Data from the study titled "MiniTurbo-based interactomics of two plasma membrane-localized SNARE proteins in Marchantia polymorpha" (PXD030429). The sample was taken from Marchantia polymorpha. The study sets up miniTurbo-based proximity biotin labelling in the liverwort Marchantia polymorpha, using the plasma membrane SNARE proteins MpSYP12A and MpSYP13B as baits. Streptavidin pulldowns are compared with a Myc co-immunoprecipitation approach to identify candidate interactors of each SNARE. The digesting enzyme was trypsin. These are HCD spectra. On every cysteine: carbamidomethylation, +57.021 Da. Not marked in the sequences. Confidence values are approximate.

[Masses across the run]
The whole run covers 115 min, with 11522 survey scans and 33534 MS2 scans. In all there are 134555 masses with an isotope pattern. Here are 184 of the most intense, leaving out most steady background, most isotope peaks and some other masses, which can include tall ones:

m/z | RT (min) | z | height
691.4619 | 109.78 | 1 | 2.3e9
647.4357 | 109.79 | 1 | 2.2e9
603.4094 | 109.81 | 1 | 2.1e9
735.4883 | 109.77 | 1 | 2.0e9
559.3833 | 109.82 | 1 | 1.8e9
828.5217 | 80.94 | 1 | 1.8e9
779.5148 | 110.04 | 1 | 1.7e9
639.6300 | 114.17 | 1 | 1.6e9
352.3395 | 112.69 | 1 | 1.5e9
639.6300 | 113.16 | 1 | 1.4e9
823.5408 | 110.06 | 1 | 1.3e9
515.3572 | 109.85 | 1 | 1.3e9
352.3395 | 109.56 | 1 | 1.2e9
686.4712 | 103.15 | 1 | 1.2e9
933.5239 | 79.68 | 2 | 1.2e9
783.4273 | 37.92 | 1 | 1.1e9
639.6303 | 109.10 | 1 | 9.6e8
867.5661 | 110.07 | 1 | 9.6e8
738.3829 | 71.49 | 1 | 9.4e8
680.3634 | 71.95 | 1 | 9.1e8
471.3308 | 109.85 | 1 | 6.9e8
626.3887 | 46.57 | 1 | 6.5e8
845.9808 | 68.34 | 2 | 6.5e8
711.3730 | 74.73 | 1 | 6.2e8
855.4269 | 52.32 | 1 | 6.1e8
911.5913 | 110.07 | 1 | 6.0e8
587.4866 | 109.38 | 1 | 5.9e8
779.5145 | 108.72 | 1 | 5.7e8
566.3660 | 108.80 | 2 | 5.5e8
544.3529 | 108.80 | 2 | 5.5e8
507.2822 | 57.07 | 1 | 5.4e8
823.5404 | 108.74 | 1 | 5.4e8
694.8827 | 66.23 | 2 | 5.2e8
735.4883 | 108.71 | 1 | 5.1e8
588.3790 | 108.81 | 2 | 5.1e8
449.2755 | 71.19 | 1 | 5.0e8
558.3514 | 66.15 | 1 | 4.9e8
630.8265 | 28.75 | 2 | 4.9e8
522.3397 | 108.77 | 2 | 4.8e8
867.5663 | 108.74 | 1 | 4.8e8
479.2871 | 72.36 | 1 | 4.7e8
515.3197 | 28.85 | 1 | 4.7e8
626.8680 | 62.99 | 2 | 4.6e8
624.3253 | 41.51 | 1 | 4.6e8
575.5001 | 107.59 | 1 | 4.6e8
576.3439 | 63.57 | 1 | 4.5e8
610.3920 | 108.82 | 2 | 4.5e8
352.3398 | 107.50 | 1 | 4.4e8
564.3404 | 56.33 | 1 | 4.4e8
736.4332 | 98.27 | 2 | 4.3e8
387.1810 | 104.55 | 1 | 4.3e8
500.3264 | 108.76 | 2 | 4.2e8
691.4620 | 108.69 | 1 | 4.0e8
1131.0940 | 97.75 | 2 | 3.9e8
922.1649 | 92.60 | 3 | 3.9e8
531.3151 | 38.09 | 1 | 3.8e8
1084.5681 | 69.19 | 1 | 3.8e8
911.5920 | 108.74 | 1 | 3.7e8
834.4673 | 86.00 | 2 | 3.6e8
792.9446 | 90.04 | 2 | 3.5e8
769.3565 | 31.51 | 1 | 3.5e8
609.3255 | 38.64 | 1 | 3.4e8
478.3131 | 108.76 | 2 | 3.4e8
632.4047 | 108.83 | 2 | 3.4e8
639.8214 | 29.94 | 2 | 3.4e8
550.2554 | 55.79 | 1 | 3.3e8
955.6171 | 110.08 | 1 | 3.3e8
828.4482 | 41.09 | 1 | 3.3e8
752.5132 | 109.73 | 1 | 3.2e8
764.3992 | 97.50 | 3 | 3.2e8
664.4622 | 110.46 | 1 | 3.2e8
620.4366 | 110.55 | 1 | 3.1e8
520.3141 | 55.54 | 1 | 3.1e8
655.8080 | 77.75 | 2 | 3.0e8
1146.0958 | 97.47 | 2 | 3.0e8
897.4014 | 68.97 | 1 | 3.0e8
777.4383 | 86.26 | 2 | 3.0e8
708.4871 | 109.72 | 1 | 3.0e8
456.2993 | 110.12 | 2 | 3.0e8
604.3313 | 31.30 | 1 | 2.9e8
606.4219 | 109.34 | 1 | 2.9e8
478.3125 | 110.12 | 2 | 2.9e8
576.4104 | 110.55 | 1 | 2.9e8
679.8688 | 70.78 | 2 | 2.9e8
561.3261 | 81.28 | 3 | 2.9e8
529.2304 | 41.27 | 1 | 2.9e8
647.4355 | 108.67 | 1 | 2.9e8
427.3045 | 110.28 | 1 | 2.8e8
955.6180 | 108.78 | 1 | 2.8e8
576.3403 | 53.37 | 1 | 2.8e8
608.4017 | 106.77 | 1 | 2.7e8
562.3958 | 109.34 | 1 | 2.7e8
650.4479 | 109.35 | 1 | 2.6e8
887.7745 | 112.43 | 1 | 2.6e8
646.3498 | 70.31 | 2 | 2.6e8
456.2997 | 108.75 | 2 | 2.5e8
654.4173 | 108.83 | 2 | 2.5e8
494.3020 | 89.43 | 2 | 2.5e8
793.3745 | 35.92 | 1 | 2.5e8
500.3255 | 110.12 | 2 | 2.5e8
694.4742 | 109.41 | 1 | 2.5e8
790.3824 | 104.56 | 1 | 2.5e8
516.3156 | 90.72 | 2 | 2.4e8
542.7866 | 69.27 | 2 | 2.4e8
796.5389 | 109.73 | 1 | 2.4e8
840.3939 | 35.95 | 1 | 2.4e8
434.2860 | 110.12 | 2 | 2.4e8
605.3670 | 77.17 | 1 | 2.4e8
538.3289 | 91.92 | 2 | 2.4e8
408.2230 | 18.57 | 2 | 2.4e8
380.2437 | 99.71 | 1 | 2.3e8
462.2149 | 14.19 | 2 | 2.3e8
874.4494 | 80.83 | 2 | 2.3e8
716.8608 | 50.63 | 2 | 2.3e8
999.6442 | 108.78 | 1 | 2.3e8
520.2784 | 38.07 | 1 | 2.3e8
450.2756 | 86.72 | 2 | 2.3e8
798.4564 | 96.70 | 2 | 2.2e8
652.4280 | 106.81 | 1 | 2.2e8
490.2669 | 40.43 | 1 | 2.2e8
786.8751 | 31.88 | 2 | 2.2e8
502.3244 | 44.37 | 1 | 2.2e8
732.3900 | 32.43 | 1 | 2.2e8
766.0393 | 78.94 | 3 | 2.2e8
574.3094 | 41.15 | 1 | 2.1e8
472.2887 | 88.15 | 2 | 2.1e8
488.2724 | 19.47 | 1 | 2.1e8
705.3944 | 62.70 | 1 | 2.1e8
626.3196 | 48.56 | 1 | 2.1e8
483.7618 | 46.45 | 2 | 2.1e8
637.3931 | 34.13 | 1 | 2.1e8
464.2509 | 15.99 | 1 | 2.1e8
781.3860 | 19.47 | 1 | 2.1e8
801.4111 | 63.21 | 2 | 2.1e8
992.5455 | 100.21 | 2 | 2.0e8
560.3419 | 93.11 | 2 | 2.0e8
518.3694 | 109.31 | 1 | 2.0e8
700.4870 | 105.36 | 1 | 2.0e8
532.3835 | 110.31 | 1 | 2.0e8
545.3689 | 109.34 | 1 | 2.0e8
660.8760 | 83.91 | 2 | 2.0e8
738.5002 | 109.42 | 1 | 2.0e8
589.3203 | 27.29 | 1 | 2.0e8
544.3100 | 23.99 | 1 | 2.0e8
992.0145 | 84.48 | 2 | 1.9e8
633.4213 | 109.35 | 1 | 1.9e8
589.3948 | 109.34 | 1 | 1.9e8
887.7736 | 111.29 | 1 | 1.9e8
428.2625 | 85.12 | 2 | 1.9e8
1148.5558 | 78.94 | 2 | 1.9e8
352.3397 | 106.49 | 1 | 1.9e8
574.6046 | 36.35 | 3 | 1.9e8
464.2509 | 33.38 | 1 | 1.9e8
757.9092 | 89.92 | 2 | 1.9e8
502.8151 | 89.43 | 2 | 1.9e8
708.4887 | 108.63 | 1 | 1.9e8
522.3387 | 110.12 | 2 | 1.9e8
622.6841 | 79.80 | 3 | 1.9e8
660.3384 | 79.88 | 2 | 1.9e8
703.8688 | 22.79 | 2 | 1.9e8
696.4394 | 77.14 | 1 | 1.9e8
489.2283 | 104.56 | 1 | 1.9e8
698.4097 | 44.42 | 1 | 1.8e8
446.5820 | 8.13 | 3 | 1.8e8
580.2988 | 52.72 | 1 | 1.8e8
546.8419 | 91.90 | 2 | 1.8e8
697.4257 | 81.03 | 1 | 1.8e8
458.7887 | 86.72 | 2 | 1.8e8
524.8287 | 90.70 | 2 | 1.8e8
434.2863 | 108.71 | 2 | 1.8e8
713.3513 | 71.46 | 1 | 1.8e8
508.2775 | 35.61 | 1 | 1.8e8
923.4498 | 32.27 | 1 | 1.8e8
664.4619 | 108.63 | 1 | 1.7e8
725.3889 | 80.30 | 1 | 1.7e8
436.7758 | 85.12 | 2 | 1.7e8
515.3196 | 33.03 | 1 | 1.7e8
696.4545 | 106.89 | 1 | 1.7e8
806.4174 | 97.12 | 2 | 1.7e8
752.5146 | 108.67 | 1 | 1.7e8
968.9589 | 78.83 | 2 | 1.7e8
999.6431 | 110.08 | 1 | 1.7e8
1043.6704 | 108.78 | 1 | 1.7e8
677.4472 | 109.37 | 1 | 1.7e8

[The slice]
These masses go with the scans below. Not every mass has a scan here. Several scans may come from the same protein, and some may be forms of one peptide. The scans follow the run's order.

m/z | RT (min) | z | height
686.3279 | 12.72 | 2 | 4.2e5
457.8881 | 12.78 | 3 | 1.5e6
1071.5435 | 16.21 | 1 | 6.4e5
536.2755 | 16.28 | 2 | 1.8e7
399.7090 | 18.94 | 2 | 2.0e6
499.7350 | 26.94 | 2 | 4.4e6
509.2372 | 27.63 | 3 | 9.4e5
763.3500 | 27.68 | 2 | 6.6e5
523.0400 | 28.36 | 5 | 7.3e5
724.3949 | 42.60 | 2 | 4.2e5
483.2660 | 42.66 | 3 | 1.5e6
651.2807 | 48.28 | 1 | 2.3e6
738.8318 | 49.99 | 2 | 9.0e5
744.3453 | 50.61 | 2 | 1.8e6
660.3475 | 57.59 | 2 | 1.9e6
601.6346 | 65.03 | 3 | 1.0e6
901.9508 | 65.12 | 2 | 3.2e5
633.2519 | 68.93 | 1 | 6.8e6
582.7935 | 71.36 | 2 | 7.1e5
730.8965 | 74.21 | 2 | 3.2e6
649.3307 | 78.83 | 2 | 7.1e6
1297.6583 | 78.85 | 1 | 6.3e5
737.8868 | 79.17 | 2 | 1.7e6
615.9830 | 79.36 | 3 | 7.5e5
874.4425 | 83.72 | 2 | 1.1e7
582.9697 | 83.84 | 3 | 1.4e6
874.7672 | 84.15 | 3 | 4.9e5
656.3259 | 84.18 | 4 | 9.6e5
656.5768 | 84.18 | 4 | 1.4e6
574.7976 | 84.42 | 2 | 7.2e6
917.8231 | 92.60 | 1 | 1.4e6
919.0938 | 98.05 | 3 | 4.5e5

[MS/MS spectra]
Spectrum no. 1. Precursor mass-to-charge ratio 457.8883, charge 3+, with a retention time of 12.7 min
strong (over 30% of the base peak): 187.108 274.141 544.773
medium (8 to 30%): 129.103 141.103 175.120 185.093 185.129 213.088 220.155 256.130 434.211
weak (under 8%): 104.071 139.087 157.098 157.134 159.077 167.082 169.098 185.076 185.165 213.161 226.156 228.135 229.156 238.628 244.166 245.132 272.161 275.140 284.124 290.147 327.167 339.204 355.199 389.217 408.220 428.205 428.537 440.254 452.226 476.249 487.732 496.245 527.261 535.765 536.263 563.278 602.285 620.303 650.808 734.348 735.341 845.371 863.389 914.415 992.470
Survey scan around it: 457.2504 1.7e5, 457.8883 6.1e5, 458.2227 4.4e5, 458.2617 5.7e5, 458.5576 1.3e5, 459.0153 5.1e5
Candidates:
- APDPKENGSSVDR | confident
From: 26S proteasome non-ATPase regulatory subunit 2 homolog (AXG93_1513s1070, A0A176WAY2)
What each peak is:
175.120  y1
290.147  y2
389.217  y3
476.249  y4
238.628  y4++
563.278  y5
620.303  y6
734.348  y7
863.389  y8
496.245  y9++
544.773  y10++
602.285  y11++
650.808  y12++
434.211  y12+++
169.098  b2
284.124  b3
845.371  y8-H2O
487.732  y9-NH3++
535.765  y10-H2O++
536.263  y10-NH3++
735.341  b7-NH3
141.103  a2
256.130  a3
274.141  int. SSV
355.199  int. PKE

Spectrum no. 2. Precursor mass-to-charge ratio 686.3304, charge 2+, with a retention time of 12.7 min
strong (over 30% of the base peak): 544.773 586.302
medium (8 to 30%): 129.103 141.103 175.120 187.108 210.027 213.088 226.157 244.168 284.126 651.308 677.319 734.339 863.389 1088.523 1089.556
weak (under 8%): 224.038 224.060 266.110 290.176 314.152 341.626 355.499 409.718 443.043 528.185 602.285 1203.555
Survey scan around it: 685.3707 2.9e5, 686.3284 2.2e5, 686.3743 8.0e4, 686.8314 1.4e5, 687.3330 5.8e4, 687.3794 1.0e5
The same neutral mass as scan 1, in a different charge state and at about the same time. The peaks in common include scan 1's b3, y1, y7, y8, y10++ and y11++.
Candidates:
- APDPKENGSSVDR | probable
From: 26S proteasome non-ATPase regulatory subunit 2 homolog (AXG93_1513s1070, A0A176WAY2)
What each peak is:
175.120  y1
734.339  y7
863.389  y8
1088.523  y10
544.773  y10++
1203.555  y11
602.285  y11++
284.126  b3
266.110  b3-H2O
141.103  a2
677.319  parent-H2O++
187.108  int. SV
213.088  int. PD
226.157  int. PK

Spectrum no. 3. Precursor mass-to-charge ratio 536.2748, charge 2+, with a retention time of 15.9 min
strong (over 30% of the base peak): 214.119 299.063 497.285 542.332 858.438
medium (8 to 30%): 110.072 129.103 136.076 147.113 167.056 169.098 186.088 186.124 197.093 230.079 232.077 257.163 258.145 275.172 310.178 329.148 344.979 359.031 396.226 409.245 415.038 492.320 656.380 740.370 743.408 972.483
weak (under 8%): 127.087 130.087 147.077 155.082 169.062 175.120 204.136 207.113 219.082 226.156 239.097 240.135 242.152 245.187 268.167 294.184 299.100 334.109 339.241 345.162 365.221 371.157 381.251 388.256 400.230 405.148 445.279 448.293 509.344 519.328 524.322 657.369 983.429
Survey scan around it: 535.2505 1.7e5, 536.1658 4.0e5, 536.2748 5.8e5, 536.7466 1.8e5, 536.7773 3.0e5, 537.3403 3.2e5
Candidates:
- VNDSNPGIQK | confident
From: 26S proteasome non-ATPase regulatory subunit 2 homolog (AXG93_1513s1070, A0A176WAY2)
What each peak is:
147.113  y1
275.172  y2
388.256  y3
445.279  y4
542.332  y5
656.380  y6
743.408  y7
858.438  y8
972.483  y9
214.119  b2
329.148  b3
129.103  y1-H2O
130.087  y1-NH3
257.163  y2-H2O
258.145  y2-NH3
197.093  b2-NH3
186.124  a2
268.167  int. PGI
396.226  int. PGIQ

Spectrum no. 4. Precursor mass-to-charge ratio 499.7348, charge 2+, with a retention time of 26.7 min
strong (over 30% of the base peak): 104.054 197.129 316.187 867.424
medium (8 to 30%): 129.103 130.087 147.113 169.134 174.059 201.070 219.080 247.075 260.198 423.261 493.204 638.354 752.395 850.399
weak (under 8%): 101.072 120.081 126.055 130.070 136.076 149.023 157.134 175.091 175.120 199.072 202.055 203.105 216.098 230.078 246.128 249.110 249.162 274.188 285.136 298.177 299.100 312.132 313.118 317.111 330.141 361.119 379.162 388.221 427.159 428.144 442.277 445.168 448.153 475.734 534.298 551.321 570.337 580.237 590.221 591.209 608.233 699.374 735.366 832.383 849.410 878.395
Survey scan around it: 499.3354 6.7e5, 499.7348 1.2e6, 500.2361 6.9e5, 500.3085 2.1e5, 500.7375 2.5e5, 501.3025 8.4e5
Candidates:
- MDNSQYIK | confident
From: 26S proteasome non-ATPase regulatory subunit 2 homolog (AXG93_1513s1070, A0A176WAY2)
What each peak is:
147.113  y1
260.198  y2
423.261  y3
551.321  y4
638.354  y5
752.395  y6
867.424  y7
247.075  b2
361.119  b3
448.153  b4
129.103  y1-H2O
130.087  y1-NH3
534.298  y4-NH3
735.366  y6-NH3
849.410  y7-H2O
850.399  y7-NH3
219.080  a2
216.098  int. SQ
230.078  int. DN
299.100  int. DNS-H2O
312.132  int. NSQ-H2O
317.111  int. DNS
330.141  int. NSQ
379.162  int. SQY
445.168  int. DNSQ
493.204  int. NSQY
101.072  Imm-Q
104.054  Imm-M
136.076  Imm-Y

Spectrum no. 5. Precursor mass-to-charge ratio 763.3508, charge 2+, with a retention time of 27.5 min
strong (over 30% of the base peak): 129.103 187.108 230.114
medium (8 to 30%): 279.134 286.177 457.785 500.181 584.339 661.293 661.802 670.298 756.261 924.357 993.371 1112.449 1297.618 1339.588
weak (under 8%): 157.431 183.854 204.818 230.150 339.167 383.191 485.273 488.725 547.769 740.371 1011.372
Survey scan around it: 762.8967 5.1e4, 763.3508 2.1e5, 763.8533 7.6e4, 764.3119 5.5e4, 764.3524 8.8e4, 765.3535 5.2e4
Candidates:
- MDHDEQPASTKVPA | probable
From: 26S proteasome non-ATPase regulatory subunit 2 homolog (AXG93_1513s1070, A0A176WAY2)
What each peak is:
187.108  y2
286.177  y3
756.261  b6
924.357  b8
1011.372  b9
1112.449  b10
1339.588  b12
670.298  b12++
584.339  y6-H2O
993.371  b9-H2O
661.293  b12-H2O++
230.150  int. TK
485.273  int. PASTK

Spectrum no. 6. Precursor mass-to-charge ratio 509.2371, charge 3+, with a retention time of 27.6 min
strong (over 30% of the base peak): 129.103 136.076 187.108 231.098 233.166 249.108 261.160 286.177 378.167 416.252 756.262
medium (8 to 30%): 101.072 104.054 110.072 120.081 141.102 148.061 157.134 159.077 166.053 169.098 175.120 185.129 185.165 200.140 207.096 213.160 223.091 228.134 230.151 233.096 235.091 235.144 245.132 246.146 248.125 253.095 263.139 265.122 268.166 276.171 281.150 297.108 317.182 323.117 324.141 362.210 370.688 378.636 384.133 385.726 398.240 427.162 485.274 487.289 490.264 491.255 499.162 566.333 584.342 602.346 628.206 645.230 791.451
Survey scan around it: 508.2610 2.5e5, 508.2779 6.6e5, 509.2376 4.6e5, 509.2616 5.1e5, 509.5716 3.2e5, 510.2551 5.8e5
The same neutral mass as scan 5, in a different charge state and at about the same time. Recurring here: that scan's b6, y2 and y3.
Candidates:
- MDHDEQPASTKVPA | confident
From: 26S proteasome non-ATPase regulatory subunit 2 homolog (AXG93_1513s1070, A0A176WAY2)
What each peak is:
187.108  y2
286.177  y3
602.346  y6
385.726  y8++
384.133  b3
499.162  b4
628.206  b5
756.262  b6
378.636  b6++
427.162  b7++
169.098  y2-H2O
268.166  y3-H2O
584.342  y6-H2O
317.182  int. STK
416.252  int. STKV
485.274  int. PASTK
101.072  Imm-Q
104.054  Imm-M
110.072  Imm-H

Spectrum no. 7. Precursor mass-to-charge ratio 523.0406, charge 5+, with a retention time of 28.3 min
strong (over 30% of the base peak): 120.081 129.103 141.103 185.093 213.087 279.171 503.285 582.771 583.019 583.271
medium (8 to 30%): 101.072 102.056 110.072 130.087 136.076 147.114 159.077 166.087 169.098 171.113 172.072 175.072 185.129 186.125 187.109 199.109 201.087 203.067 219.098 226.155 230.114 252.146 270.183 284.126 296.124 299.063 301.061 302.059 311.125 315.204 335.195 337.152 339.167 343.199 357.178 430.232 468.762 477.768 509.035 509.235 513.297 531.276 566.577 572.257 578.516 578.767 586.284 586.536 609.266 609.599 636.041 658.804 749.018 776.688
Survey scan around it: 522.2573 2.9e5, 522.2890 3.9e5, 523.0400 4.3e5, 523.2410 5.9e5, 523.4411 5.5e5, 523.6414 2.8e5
Candidates:
- APDPKENGSSVDRMDHDEQPASTK | possible
From: 26S proteasome non-ATPase regulatory subunit 2 homolog (AXG93_1513s1070, A0A176WAY2), if the peptide is right
What each peak is:
147.114  y1
335.195  y3
503.285  y5
252.146  y5++
776.688  y21+++
169.098  b2
284.126  b3
129.103  y1-H2O
130.087  y1-NH3
141.103  a2
101.072  Imm-Q
102.056  Imm-E
110.072  Imm-H

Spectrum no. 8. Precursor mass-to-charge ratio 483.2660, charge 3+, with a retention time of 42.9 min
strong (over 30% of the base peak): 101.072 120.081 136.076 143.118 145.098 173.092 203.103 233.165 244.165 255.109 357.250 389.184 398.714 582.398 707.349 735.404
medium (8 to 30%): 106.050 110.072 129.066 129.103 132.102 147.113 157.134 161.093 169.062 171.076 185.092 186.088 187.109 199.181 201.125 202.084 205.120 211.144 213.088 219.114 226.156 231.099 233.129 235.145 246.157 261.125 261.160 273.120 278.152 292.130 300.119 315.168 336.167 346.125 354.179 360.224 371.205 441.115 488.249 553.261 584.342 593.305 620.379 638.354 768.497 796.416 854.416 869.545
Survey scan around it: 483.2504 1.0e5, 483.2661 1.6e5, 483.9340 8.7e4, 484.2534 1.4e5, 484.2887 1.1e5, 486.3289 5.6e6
Candidates:
- TATSSMTSVPKPLK | probable
From: 26S proteasome non-ATPase regulatory subunit 2 homolog (AXG93_1513s1070, A0A176WAY2)
What each peak is:
147.113  y1
357.250  y3
582.398  y5
768.497  y7
869.545  y8
638.354  y12++
173.092  b2
129.103  y1-H2O
145.098  a2

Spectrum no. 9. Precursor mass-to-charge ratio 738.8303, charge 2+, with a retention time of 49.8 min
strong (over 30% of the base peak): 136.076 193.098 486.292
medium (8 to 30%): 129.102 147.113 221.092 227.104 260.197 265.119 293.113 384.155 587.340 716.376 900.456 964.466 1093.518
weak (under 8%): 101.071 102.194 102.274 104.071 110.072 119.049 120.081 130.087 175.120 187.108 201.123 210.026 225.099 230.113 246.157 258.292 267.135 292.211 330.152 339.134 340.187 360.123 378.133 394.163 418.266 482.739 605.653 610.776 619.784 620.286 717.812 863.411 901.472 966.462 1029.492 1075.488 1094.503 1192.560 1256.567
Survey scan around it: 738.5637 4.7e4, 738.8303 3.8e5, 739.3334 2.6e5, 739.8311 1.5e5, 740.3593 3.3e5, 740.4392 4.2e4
Candidates:
- GYYETM(ox)ETPELK | confident
From: 26S proteasome non-ATPase regulatory subunit 2 homolog (AXG93_1513s1070, A0A176WAY2)
What each peak is:
147.113  y1
260.197  y2
486.292  y4
587.340  y5
716.376  y6
863.411  y7
964.466  y8
482.739  y8++
1093.518  y9
1256.567  y10
221.092  b2
384.155  b3
129.102  y1-H2O
130.087  y1-NH3
1075.488  y9-H2O
619.784  y10-H2O++
193.098  a2
227.104  int. PE
265.119  int. YE-CO
293.113  int. YE
340.187  int. PEL
360.123  int. ETM(ox)-H2O
378.133  int. ETM(ox)
394.163  int. YET
136.076  Imm-Y

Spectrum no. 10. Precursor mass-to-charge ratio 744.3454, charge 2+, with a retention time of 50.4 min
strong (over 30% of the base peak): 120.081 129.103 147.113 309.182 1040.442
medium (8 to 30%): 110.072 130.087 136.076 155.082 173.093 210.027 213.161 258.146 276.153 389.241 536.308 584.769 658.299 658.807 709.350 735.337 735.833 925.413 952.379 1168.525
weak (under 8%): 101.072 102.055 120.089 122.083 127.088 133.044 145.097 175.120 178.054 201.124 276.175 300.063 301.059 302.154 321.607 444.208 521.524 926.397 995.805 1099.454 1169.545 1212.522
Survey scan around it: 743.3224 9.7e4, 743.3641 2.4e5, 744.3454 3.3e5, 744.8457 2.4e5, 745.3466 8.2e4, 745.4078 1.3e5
Candidates:
- ATFKDCNDFLEK | confident
From: 26S proteasome non-ATPase regulatory subunit 2 homolog (AXG93_1513s1070, A0A176WAY2)
What each peak is:
147.113  y1
276.153  y2
389.241  y3
536.308  y4
925.413  y7
1040.442  y8
1168.525  y9
584.769  y9++
658.299  y10++
173.093  b2
952.379  b8
1099.454  b9
1212.522  b10
129.103  y1-H2O
130.087  y1-NH3
258.146  y2-H2O
155.082  b2-H2O
302.154  b3-H2O
145.097  a2
735.337  parent-H2O++
735.833  parent-NH3++
102.055  Imm-E
120.081  Imm-F
133.044  Imm-C(cam)
658.807  y10++ M+1

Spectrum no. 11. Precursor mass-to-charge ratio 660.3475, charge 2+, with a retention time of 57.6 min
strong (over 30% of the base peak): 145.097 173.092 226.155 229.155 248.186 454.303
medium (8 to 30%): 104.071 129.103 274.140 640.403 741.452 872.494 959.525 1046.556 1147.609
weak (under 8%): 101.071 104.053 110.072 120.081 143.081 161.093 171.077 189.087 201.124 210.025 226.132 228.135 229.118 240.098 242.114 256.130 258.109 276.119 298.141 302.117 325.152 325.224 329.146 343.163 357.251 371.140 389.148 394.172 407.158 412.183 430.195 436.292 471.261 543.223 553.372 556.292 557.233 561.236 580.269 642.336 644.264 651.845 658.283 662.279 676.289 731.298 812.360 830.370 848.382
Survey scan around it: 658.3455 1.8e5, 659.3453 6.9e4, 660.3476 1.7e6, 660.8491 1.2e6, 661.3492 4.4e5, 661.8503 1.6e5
Against scan 8, this peptide measures about 128.10 Da lighter. Recurring here: that scan's b2. Moved by the same mass: scan 8's y3 to 229.155 (y2 here), y5 to 454.303 (y4 here), y7 to 640.403 (y6 here), y8 to 741.452 (y7 here).
Candidates:
- TATSSMTSVPKPL | confident
From: 26S proteasome non-ATPase regulatory subunit 2 homolog (AXG93_1513s1070, A0A176WAY2)
What each peak is:
229.155  y2
357.251  y3
454.303  y4
553.372  y5
640.403  y6
741.452  y7
872.494  y8
959.525  y9
1046.556  y10
1147.609  y11
173.092  b2
274.140  b3
436.292  y4-H2O
471.261  y9-H2O++
256.130  b3-H2O
343.163  b4-H2O
430.195  b5-H2O
561.236  b6-H2O
662.279  b7-H2O
848.382  b9-H2O
145.097  a2
161.093  int. TS-CO
171.077  int. TS-H2O
189.087  int. TS
226.155  int. PK
258.109  int. TSS-H2O
276.119  int. TSS
325.224  int. VPK
407.158  int. TSSM
104.053  Imm-M

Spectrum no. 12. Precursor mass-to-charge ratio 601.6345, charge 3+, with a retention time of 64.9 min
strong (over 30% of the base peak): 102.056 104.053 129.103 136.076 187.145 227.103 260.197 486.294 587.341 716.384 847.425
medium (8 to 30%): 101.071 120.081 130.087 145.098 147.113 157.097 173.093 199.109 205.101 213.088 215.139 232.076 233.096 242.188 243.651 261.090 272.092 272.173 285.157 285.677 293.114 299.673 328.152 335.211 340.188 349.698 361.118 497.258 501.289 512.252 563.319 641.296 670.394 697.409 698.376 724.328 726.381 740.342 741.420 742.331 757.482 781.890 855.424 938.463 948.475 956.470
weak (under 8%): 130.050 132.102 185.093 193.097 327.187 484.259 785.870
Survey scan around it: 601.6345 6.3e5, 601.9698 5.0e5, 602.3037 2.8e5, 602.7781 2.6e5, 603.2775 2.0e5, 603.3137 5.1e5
Compared with scan 9, the neutral mass is about 326.24 Da heavier. Recurring here: that scan's y1, y2, y4, y5 and y6.
Candidates:
- TLKGYYETMETPELK | confident
From: 26S proteasome non-ATPase regulatory subunit 2 homolog (AXG93_1513s1070, A0A176WAY2)
What each peak is:
147.113  y1
260.197  y2
486.294  y4
243.651  y4++
587.341  y5
716.384  y6
847.425  y7
948.475  y8
215.139  b2
563.319  b5
726.381  b6
855.424  b7
956.470  b8
129.103  y1-H2O
130.087  y1-NH3
242.188  y2-H2O
698.376  y6-H2O
785.870  y13-H2O++
938.463  b8-H2O
187.145  a2
199.109  int. TP
205.101  int. TM-CO
227.103  int. PE
233.096  int. TM
261.090  int. ME
293.114  int. YE
328.152  int. ETP
340.188  int. PEL
512.252  int. KGYY
102.056  Imm-E
104.053  Imm-M
136.076  Imm-Y

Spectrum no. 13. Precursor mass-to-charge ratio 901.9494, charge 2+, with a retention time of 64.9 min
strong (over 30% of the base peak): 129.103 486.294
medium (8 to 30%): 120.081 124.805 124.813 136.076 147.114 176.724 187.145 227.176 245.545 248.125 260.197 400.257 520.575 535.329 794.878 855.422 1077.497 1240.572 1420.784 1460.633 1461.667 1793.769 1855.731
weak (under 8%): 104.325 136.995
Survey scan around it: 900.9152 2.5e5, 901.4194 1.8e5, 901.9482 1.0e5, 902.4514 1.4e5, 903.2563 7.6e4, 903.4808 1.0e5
Same neutral mass as scan 12, in a different charge state and at about the same time. Shared peaks include scan 12's b7, y1, y2 and y4.
Candidates:
- TLKGYYETMETPELK | confident
From: 26S proteasome non-ATPase regulatory subunit 2 homolog (AXG93_1513s1070, A0A176WAY2)
What each peak is:
147.114  y1
260.197  y2
486.294  y4
1077.497  y9
1240.572  y10
1460.633  y12
794.878  y13++
400.257  b4
855.422  b7
129.103  y1-H2O
187.145  a2
136.076  Imm-Y

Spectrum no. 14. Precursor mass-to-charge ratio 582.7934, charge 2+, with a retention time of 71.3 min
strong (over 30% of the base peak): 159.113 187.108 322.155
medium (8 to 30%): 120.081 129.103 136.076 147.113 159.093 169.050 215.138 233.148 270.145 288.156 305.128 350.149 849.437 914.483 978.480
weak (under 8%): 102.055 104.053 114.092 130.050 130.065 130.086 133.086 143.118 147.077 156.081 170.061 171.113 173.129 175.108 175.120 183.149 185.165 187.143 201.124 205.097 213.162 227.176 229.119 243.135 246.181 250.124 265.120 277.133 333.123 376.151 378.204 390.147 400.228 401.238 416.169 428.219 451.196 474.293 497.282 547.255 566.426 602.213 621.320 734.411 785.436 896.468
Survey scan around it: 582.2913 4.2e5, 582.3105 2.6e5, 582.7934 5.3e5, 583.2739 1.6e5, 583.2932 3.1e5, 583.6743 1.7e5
Candidates:
- SVEDLM(ox)DLVK | confident
From: 26S proteasome non-ATPase regulatory subunit 2 homolog (AXG93_1513s1070, A0A176WAY2)
What each peak is:
147.113  y1
246.181  y2
474.293  y4
734.411  y6
849.437  y7
978.480  y8
187.108  b2
129.103  y1-H2O
130.086  y1-NH3
785.436  y7-CH4SO
914.483  y8-CH4SO
159.113  a2
288.156  a3
376.151  int. DLM(ox)
102.055  Imm-E
104.053  Imm-M

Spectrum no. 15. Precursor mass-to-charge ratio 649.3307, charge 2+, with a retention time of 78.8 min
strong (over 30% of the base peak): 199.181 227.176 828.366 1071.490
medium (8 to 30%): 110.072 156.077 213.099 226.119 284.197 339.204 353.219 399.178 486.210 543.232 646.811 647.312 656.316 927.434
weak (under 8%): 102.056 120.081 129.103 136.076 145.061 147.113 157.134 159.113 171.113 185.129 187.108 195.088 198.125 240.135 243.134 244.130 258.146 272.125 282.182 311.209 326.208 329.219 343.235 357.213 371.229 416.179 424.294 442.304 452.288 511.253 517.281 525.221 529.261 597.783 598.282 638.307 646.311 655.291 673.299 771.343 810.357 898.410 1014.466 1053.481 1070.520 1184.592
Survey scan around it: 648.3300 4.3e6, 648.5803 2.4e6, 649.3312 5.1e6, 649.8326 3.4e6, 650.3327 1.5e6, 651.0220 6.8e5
Candidates:
- LLGSVGDIGSWGH | confident
From: 26S proteasome non-ATPase regulatory subunit 2 homolog (AXG93_1513s1070, A0A176WAY2)
What each peak is:
156.077  y1
213.099  y2
399.178  y3
486.210  y4
543.232  y5
656.316  y6
771.343  y7
828.366  y8
927.434  y9
1014.466  y10
1071.490  y11
227.176  b2
284.197  b3
371.229  b4
195.088  y2-H2O
525.221  y5-H2O
638.307  y6-H2O
810.357  y8-H2O
1053.481  y11-H2O
353.219  b4-H2O
452.288  b5-H2O
199.181  a2
343.235  a4
145.061  int. GS
159.113  int. SV-CO
171.113  int. LG
187.108  int. SV
226.119  int. GSV-H2O
240.135  int. LGS-H2O
244.130  int. GSV
258.146  int. LGS
272.125  int. VGD
357.213  int. LGSV
110.072  Imm-H

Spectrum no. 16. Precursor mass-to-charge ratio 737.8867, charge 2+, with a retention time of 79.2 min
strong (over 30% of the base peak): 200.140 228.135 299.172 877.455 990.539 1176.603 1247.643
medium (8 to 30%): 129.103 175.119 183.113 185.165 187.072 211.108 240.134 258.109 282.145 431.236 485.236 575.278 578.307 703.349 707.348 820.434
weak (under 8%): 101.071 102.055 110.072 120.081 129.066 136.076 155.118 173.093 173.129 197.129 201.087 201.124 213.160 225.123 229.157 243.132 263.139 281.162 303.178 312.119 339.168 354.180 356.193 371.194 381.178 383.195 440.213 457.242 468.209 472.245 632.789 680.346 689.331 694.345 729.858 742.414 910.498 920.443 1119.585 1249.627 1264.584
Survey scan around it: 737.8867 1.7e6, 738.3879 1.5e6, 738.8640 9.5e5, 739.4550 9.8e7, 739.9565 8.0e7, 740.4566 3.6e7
Candidates:
- NLAGEIGLEFQQR | confident
From: 26S proteasome non-ATPase regulatory subunit 2 homolog (AXG93_1513s1070, A0A176WAY2)
What each peak is:
175.119  y1
303.178  y2
431.236  y3
578.307  y4
707.348  y5
820.434  y6
877.455  y7
990.539  y8
1119.585  y9
1176.603  y10
1247.643  y11
228.135  b2
299.172  b3
356.193  b4
485.236  b5
689.331  y5-H2O
211.108  b2-NH3
281.162  b3-H2O
282.145  b3-NH3
339.168  b4-NH3
468.209  b5-NH3
200.140  a2
457.242  a5
129.066  int. AG
187.072  int. GE
225.123  int. EI-H2O
243.132  int. EI
258.109  int. AGE
371.194  int. LAGE
101.071  Imm-Q
102.055  Imm-E
120.081  Imm-F

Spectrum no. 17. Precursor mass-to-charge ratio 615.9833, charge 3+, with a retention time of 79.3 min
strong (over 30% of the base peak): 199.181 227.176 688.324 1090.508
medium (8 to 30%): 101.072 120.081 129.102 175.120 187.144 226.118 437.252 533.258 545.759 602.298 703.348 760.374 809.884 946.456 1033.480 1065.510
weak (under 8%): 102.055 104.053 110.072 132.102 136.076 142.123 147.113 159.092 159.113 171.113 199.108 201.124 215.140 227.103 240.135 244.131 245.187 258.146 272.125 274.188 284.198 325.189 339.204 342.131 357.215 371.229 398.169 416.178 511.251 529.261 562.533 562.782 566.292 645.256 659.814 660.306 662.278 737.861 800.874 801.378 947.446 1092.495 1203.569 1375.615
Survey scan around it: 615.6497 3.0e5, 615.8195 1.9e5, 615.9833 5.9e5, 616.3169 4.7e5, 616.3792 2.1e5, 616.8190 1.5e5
Candidates:
- LLGSVGDIGSWGHEYVR selected as M+1 | confident
From: 26S proteasome non-ATPase regulatory subunit 2 homolog (AXG93_1513s1070, A0A176WAY2)
What each peak is:
175.120  y1
274.188  y2
437.252  y3
566.292  y4
703.348  y5
760.374  y6
946.456  y7
1033.480  y8
1090.508  y9
545.759  y9++
602.298  y10++
659.814  y11++
688.324  y12++
737.861  y13++
809.884  y15++
227.176  b2
284.198  b3
371.229  b4
800.874  y15-H2O++
801.378  y15-NH3++
199.181  a2
171.113  int. LG
226.118  int. GSV-H2O
240.135  int. LGS-H2O
244.131  int. GSV
258.146  int. LGS
272.125  int. VGD
357.215  int. LGSV
102.055  Imm-E
110.072  Imm-H
136.076  Imm-Y
159.092  Imm-W

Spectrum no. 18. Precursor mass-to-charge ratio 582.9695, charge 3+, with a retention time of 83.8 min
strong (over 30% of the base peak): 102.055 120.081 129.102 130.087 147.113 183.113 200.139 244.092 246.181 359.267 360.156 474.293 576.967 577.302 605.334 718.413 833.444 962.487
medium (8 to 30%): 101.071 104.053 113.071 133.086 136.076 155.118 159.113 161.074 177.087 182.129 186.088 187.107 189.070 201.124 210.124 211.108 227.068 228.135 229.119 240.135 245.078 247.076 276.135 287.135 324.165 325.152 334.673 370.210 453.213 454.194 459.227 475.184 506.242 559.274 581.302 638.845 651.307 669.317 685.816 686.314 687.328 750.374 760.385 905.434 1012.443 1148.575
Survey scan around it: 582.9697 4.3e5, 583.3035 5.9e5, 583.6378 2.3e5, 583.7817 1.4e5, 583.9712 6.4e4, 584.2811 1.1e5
Against scan 14, the neutral mass is about 582.31 Da heavier. Shared peaks include that scan's y1, y2 and y4.
Candidates:
- QVNEKSVEDLMDLVK | confident
From: 26S proteasome non-ATPase regulatory subunit 2 homolog (AXG93_1513s1070, A0A176WAY2)
What each peak is:
147.113  y1
246.181  y2
359.267  y3
474.293  y4
605.334  y5
718.413  y6
833.444  y7
962.487  y8
638.845  y11++
760.385  y13++
228.135  b2
129.102  y1-H2O
130.087  y1-NH3
210.124  b2-H2O
211.108  b2-NH3
324.165  b3-H2O
325.152  b3-NH3
453.213  b4-H2O
454.194  b4-NH3
581.302  b5-H2O
669.317  b6-NH3
334.673  b6-H2O++
506.242  b9-H2O++
685.816  b12-H2O++
686.314  b12-NH3++
101.071  a1
200.139  a2
576.967  parent-H2O+++
159.113  int. SV-CO
187.107  int. SV
201.124  int. VE-CO
227.068  int. ED-H2O
229.119  int. VE
244.092  int. NE
245.078  int. ED
247.076  int. MD
360.156  int. DLM
459.227  int. MDLV
475.184  int. DLMD
102.055  Imm-E
104.053  Imm-M
577.302  parent-H2O+++ M+1

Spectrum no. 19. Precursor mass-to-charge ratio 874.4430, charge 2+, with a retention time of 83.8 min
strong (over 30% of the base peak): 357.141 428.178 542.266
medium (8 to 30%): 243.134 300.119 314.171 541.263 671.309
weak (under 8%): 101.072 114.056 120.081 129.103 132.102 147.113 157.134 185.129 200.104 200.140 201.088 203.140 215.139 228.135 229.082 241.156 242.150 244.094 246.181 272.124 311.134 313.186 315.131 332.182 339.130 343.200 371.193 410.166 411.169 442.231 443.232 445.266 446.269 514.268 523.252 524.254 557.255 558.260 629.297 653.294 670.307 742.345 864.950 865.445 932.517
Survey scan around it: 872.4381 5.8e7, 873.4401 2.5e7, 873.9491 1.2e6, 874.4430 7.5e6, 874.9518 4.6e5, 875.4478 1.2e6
Candidates: unknown

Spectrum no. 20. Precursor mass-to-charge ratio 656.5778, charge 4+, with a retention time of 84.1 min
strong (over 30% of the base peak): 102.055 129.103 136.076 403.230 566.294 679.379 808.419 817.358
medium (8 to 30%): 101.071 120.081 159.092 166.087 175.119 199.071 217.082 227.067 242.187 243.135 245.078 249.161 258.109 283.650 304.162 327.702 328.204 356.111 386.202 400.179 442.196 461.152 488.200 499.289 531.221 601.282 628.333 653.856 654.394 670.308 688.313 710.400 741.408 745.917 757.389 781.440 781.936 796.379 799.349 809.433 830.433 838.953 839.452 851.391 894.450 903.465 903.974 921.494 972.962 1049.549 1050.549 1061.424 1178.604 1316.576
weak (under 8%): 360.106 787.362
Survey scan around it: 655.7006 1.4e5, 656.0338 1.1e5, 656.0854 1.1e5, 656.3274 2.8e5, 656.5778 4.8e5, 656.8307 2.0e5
Candidates:
- KDEDLSEEDAALKEQLELYVER selected as M+1 | confident
From: 26S proteasome non-ATPase regulatory subunit 2 homolog (AXG93_1513s1070, A0A176WAY2)
What each peak is:
175.119  y1
304.162  y2
403.230  y3
566.294  y4
283.650  y4++
679.379  y5
808.419  y6
921.494  y7
1049.549  y8
1178.604  y9
653.856  y10++
710.400  y11++
745.917  y12++
781.440  y13++
838.953  y14++
903.465  y15++
488.200  b4
601.282  b5
688.313  b6
817.358  b7
1061.424  b9
531.221  b9++
1316.576  b12
787.362  b14++
851.391  b15++
386.202  y3-NH3
830.433  y14-NH3++
894.450  y15-H2O++
670.308  b6-H2O
799.349  b7-H2O
400.179  b7-H2O++
199.071  int. SE-H2O
217.082  int. SE
227.067  int. DE-H2O
242.187  int. LK
243.135  int. LE
245.078  int. DE
258.109  int. EQ
360.106  int. DED
461.152  int. SEED
499.289  int. LKEQ
101.071  Imm-Q
102.055  Imm-E
136.076  Imm-Y
781.936  y13++ M+1
839.452  y14++ M+1
903.974  y15++ M+1
1050.549  y8 M+1

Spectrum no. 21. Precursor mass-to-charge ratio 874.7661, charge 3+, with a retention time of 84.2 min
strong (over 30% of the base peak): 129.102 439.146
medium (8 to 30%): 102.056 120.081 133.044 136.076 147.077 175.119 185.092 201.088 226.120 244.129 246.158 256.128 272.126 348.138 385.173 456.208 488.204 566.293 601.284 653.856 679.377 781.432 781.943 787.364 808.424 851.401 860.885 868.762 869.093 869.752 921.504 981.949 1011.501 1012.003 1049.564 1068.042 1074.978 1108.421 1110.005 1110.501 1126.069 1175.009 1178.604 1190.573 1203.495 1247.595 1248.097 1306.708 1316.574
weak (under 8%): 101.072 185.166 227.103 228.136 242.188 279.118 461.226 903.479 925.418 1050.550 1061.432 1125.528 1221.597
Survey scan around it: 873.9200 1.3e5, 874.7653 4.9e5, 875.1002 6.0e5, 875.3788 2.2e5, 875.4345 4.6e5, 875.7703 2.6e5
Candidates:
- KDEDLSEEDAALKEQLELYVER | confident
From: 26S proteasome non-ATPase regulatory subunit 2 homolog (AXG93_1513s1070, A0A176WAY2)
What each peak is:
175.119  y1
566.293  y4
679.377  y5
808.424  y6
921.504  y7
1049.564  y8
1178.604  y9
1306.708  y10
653.856  y10++
781.432  y13++
903.479  y15++
1011.501  y17++
1068.042  y18++
1247.595  y21++
244.129  b2
488.204  b4
601.284  b5
1061.432  b9
1203.495  b11
1316.574  b12
787.364  b14++
851.401  b15++
226.120  b2-H2O
227.103  b2-NH3
868.762  parent-H2O+++
869.093  parent-NH3+++
101.072  Imm-Q
102.056  Imm-E
136.076  Imm-Y
1012.003  y17++ M+1
1248.097  y21++ M+1

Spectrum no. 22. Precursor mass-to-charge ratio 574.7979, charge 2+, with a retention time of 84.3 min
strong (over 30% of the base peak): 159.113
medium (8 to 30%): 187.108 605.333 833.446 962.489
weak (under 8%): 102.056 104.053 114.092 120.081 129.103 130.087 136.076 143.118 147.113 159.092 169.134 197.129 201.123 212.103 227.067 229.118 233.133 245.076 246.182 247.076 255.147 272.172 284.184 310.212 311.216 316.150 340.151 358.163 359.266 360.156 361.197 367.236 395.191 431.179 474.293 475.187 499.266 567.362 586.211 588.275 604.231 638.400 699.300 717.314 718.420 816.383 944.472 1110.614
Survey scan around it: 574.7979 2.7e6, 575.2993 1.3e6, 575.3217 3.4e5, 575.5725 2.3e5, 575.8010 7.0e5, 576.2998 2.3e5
Against scan 14, the neutral mass is about 15.99 Da lighter. The peaks in common include that scan's b2, y1, y2 and y4. Shifted by that mass: scan 14's y6 to 718.420, y7 to 833.446, y8 to 962.489.
Candidates:
- SVEDLMDLVK | confident
From: 26S proteasome non-ATPase regulatory subunit 2 homolog (AXG93_1513s1070, A0A176WAY2)
What each peak is:
147.113  y1
246.182  y2
359.266  y3
474.293  y4
605.333  y5
718.420  y6
833.446  y7
962.489  y8
187.108  b2
316.150  b3
431.179  b4
129.103  y1-H2O
130.087  y1-NH3
944.472  y8-H2O
159.113  a2
201.123  int. VE-CO
227.067  int. ED-H2O
229.118  int. VE
245.076  int. ED
247.076  int. MD
340.151  int. EDL-H2O
358.163  int. EDL
475.187  int. DLMD
102.056  Imm-E
104.053  Imm-M

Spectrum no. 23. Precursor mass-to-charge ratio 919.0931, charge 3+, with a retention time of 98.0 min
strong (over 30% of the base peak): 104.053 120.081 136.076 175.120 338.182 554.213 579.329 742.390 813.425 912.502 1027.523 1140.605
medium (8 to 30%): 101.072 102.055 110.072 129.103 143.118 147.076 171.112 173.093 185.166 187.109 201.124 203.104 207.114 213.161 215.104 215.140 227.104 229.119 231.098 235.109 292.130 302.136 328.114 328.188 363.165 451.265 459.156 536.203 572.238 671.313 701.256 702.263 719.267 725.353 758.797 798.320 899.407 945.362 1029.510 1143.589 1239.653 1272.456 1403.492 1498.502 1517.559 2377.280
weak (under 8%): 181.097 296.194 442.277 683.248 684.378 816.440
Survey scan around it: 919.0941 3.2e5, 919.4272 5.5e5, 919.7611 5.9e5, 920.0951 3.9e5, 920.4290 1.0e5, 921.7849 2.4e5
Candidates:
- SFSSYM(ox)PEPDDMLVLDVAYQIYR | confident
From: 26S proteasome non-ATPase regulatory subunit 2 homolog (AXG93_1513s1070, A0A176WAY2)
What each peak is:
175.120  y1
338.182  y2
451.265  y3
579.329  y4
742.390  y5
813.425  y6
912.502  y7
1027.523  y8
1140.605  y9
1239.653  y10
235.109  b2
572.238  b5
719.267  b6
945.362  b8
1272.456  b11
1403.492  b12
725.353  y5-NH3
701.256  b6-H2O
798.320  b7-H2O
207.114  a2
143.118  int. VA-CO
171.112  int. VA
185.166  int. LV-CO
187.109  int. DV-CO
201.124  int. LD-CO
213.161  int. LV
215.104  int. DV
227.104  int. PE
229.119  int. LD
292.130  int. YQ
328.114  int. PDD
328.188  int. VLD
363.165  int. AYQ
459.156  int. PDDM
554.213  int. PEPDD
101.072  Imm-Q
102.055  Imm-E
104.053  Imm-M
120.081  Imm-F
136.076  Imm-Y

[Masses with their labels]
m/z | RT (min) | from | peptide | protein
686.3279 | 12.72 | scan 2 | APDPKENGSSVDR | 26S proteasome non-ATPase regulatory subunit 2 homolog (A0A176WAY2)
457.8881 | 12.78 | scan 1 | APDPKENGSSVDR | 26S proteasome non-ATPase regulatory subunit 2 homolog (A0A176WAY2)
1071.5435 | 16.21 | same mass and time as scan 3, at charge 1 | VNDSNPGIQK | 26S proteasome non-ATPase regulatory subunit 2 homolog (A0A176WAY2)
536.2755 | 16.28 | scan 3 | VNDSNPGIQK | 26S proteasome non-ATPase regulatory subunit 2 homolog (A0A176WAY2)
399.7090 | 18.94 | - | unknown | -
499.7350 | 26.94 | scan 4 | MDNSQYIK | 26S proteasome non-ATPase regulatory subunit 2 homolog (A0A176WAY2)
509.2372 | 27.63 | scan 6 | MDHDEQPASTKVPA | 26S proteasome non-ATPase regulatory subunit 2 homolog (A0A176WAY2)
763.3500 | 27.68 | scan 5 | MDHDEQPASTKVPA | 26S proteasome non-ATPase regulatory subunit 2 homolog (A0A176WAY2)
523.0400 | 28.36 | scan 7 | APDPKENGSSVDRMDHDEQPASTK (uncertain) | 26S proteasome non-ATPase regulatory subunit 2 homolog (A0A176WAY2), if the peptide is right
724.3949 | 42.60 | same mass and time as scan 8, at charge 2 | TATSSMTSVPKPLK | 26S proteasome non-ATPase regulatory subunit 2 homolog (A0A176WAY2)
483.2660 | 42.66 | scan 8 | TATSSMTSVPKPLK | 26S proteasome non-ATPase regulatory subunit 2 homolog (A0A176WAY2)
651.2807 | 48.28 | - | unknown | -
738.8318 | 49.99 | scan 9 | GYYETM(ox)ETPELK | 26S proteasome non-ATPase regulatory subunit 2 homolog (A0A176WAY2)
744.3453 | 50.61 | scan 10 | ATFKDCNDFLEK | 26S proteasome non-ATPase regulatory subunit 2 homolog (A0A176WAY2)
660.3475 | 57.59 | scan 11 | TATSSMTSVPKPL | 26S proteasome non-ATPase regulatory subunit 2 homolog (A0A176WAY2)
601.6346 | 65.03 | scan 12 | TLKGYYETMETPELK | 26S proteasome non-ATPase regulatory subunit 2 homolog (A0A176WAY2)
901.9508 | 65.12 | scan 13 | TLKGYYETMETPELK | 26S proteasome non-ATPase regulatory subunit 2 homolog (A0A176WAY2)
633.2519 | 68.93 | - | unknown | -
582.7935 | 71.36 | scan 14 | SVEDLM(ox)DLVK | 26S proteasome non-ATPase regulatory subunit 2 homolog (A0A176WAY2)
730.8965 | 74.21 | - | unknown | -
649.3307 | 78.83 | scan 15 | LLGSVGDIGSWGH | 26S proteasome non-ATPase regulatory subunit 2 homolog (A0A176WAY2)
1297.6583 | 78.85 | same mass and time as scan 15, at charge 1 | LLGSVGDIGSWGH | 26S proteasome non-ATPase regulatory subunit 2 homolog (A0A176WAY2)
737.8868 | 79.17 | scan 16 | NLAGEIGLEFQQR | 26S proteasome non-ATPase regulatory subunit 2 homolog (A0A176WAY2)
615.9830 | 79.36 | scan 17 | LLGSVGDIGSWGHEYVR selected as M+1 | 26S proteasome non-ATPase regulatory subunit 2 homolog (A0A176WAY2)
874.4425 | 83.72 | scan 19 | unknown | -
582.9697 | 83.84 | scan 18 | QVNEKSVEDLMDLVK | 26S proteasome non-ATPase regulatory subunit 2 homolog (A0A176WAY2)
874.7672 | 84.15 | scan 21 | KDEDLSEEDAALKEQLELYVER | 26S proteasome non-ATPase regulatory subunit 2 homolog (A0A176WAY2)
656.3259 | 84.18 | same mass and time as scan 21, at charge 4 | KDEDLSEEDAALKEQLELYVER | 26S proteasome non-ATPase regulatory subunit 2 homolog (A0A176WAY2)
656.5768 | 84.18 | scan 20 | KDEDLSEEDAALKEQLELYVER selected as M+1 | 26S proteasome non-ATPase regulatory subunit 2 homolog (A0A176WAY2)
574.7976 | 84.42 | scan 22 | SVEDLMDLVK | 26S proteasome non-ATPase regulatory subunit 2 homolog (A0A176WAY2)
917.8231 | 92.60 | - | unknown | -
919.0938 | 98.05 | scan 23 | SFSSYM(ox)PEPDDMLVLDVAYQIYR | 26S proteasome non-ATPase regulatory subunit 2 homolog (A0A176WAY2)

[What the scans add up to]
- Scans 1, 2, 3, 4, 5, 6, 8, 9, 10, 11, 12, 13, 14, 15, 16, 17, 18, 20, 21, 22 and 23: 16 peptides of 26S proteasome non-ATPase regulatory subunit 2 homolog (AXG93_1513s1070, A0A176WAY2). These scans cover residues 2-28, 42-73, 85-98, 106-120, 147-191, 237-259 and 274-293 of its 1009 residues. Scan 7 may belong here too.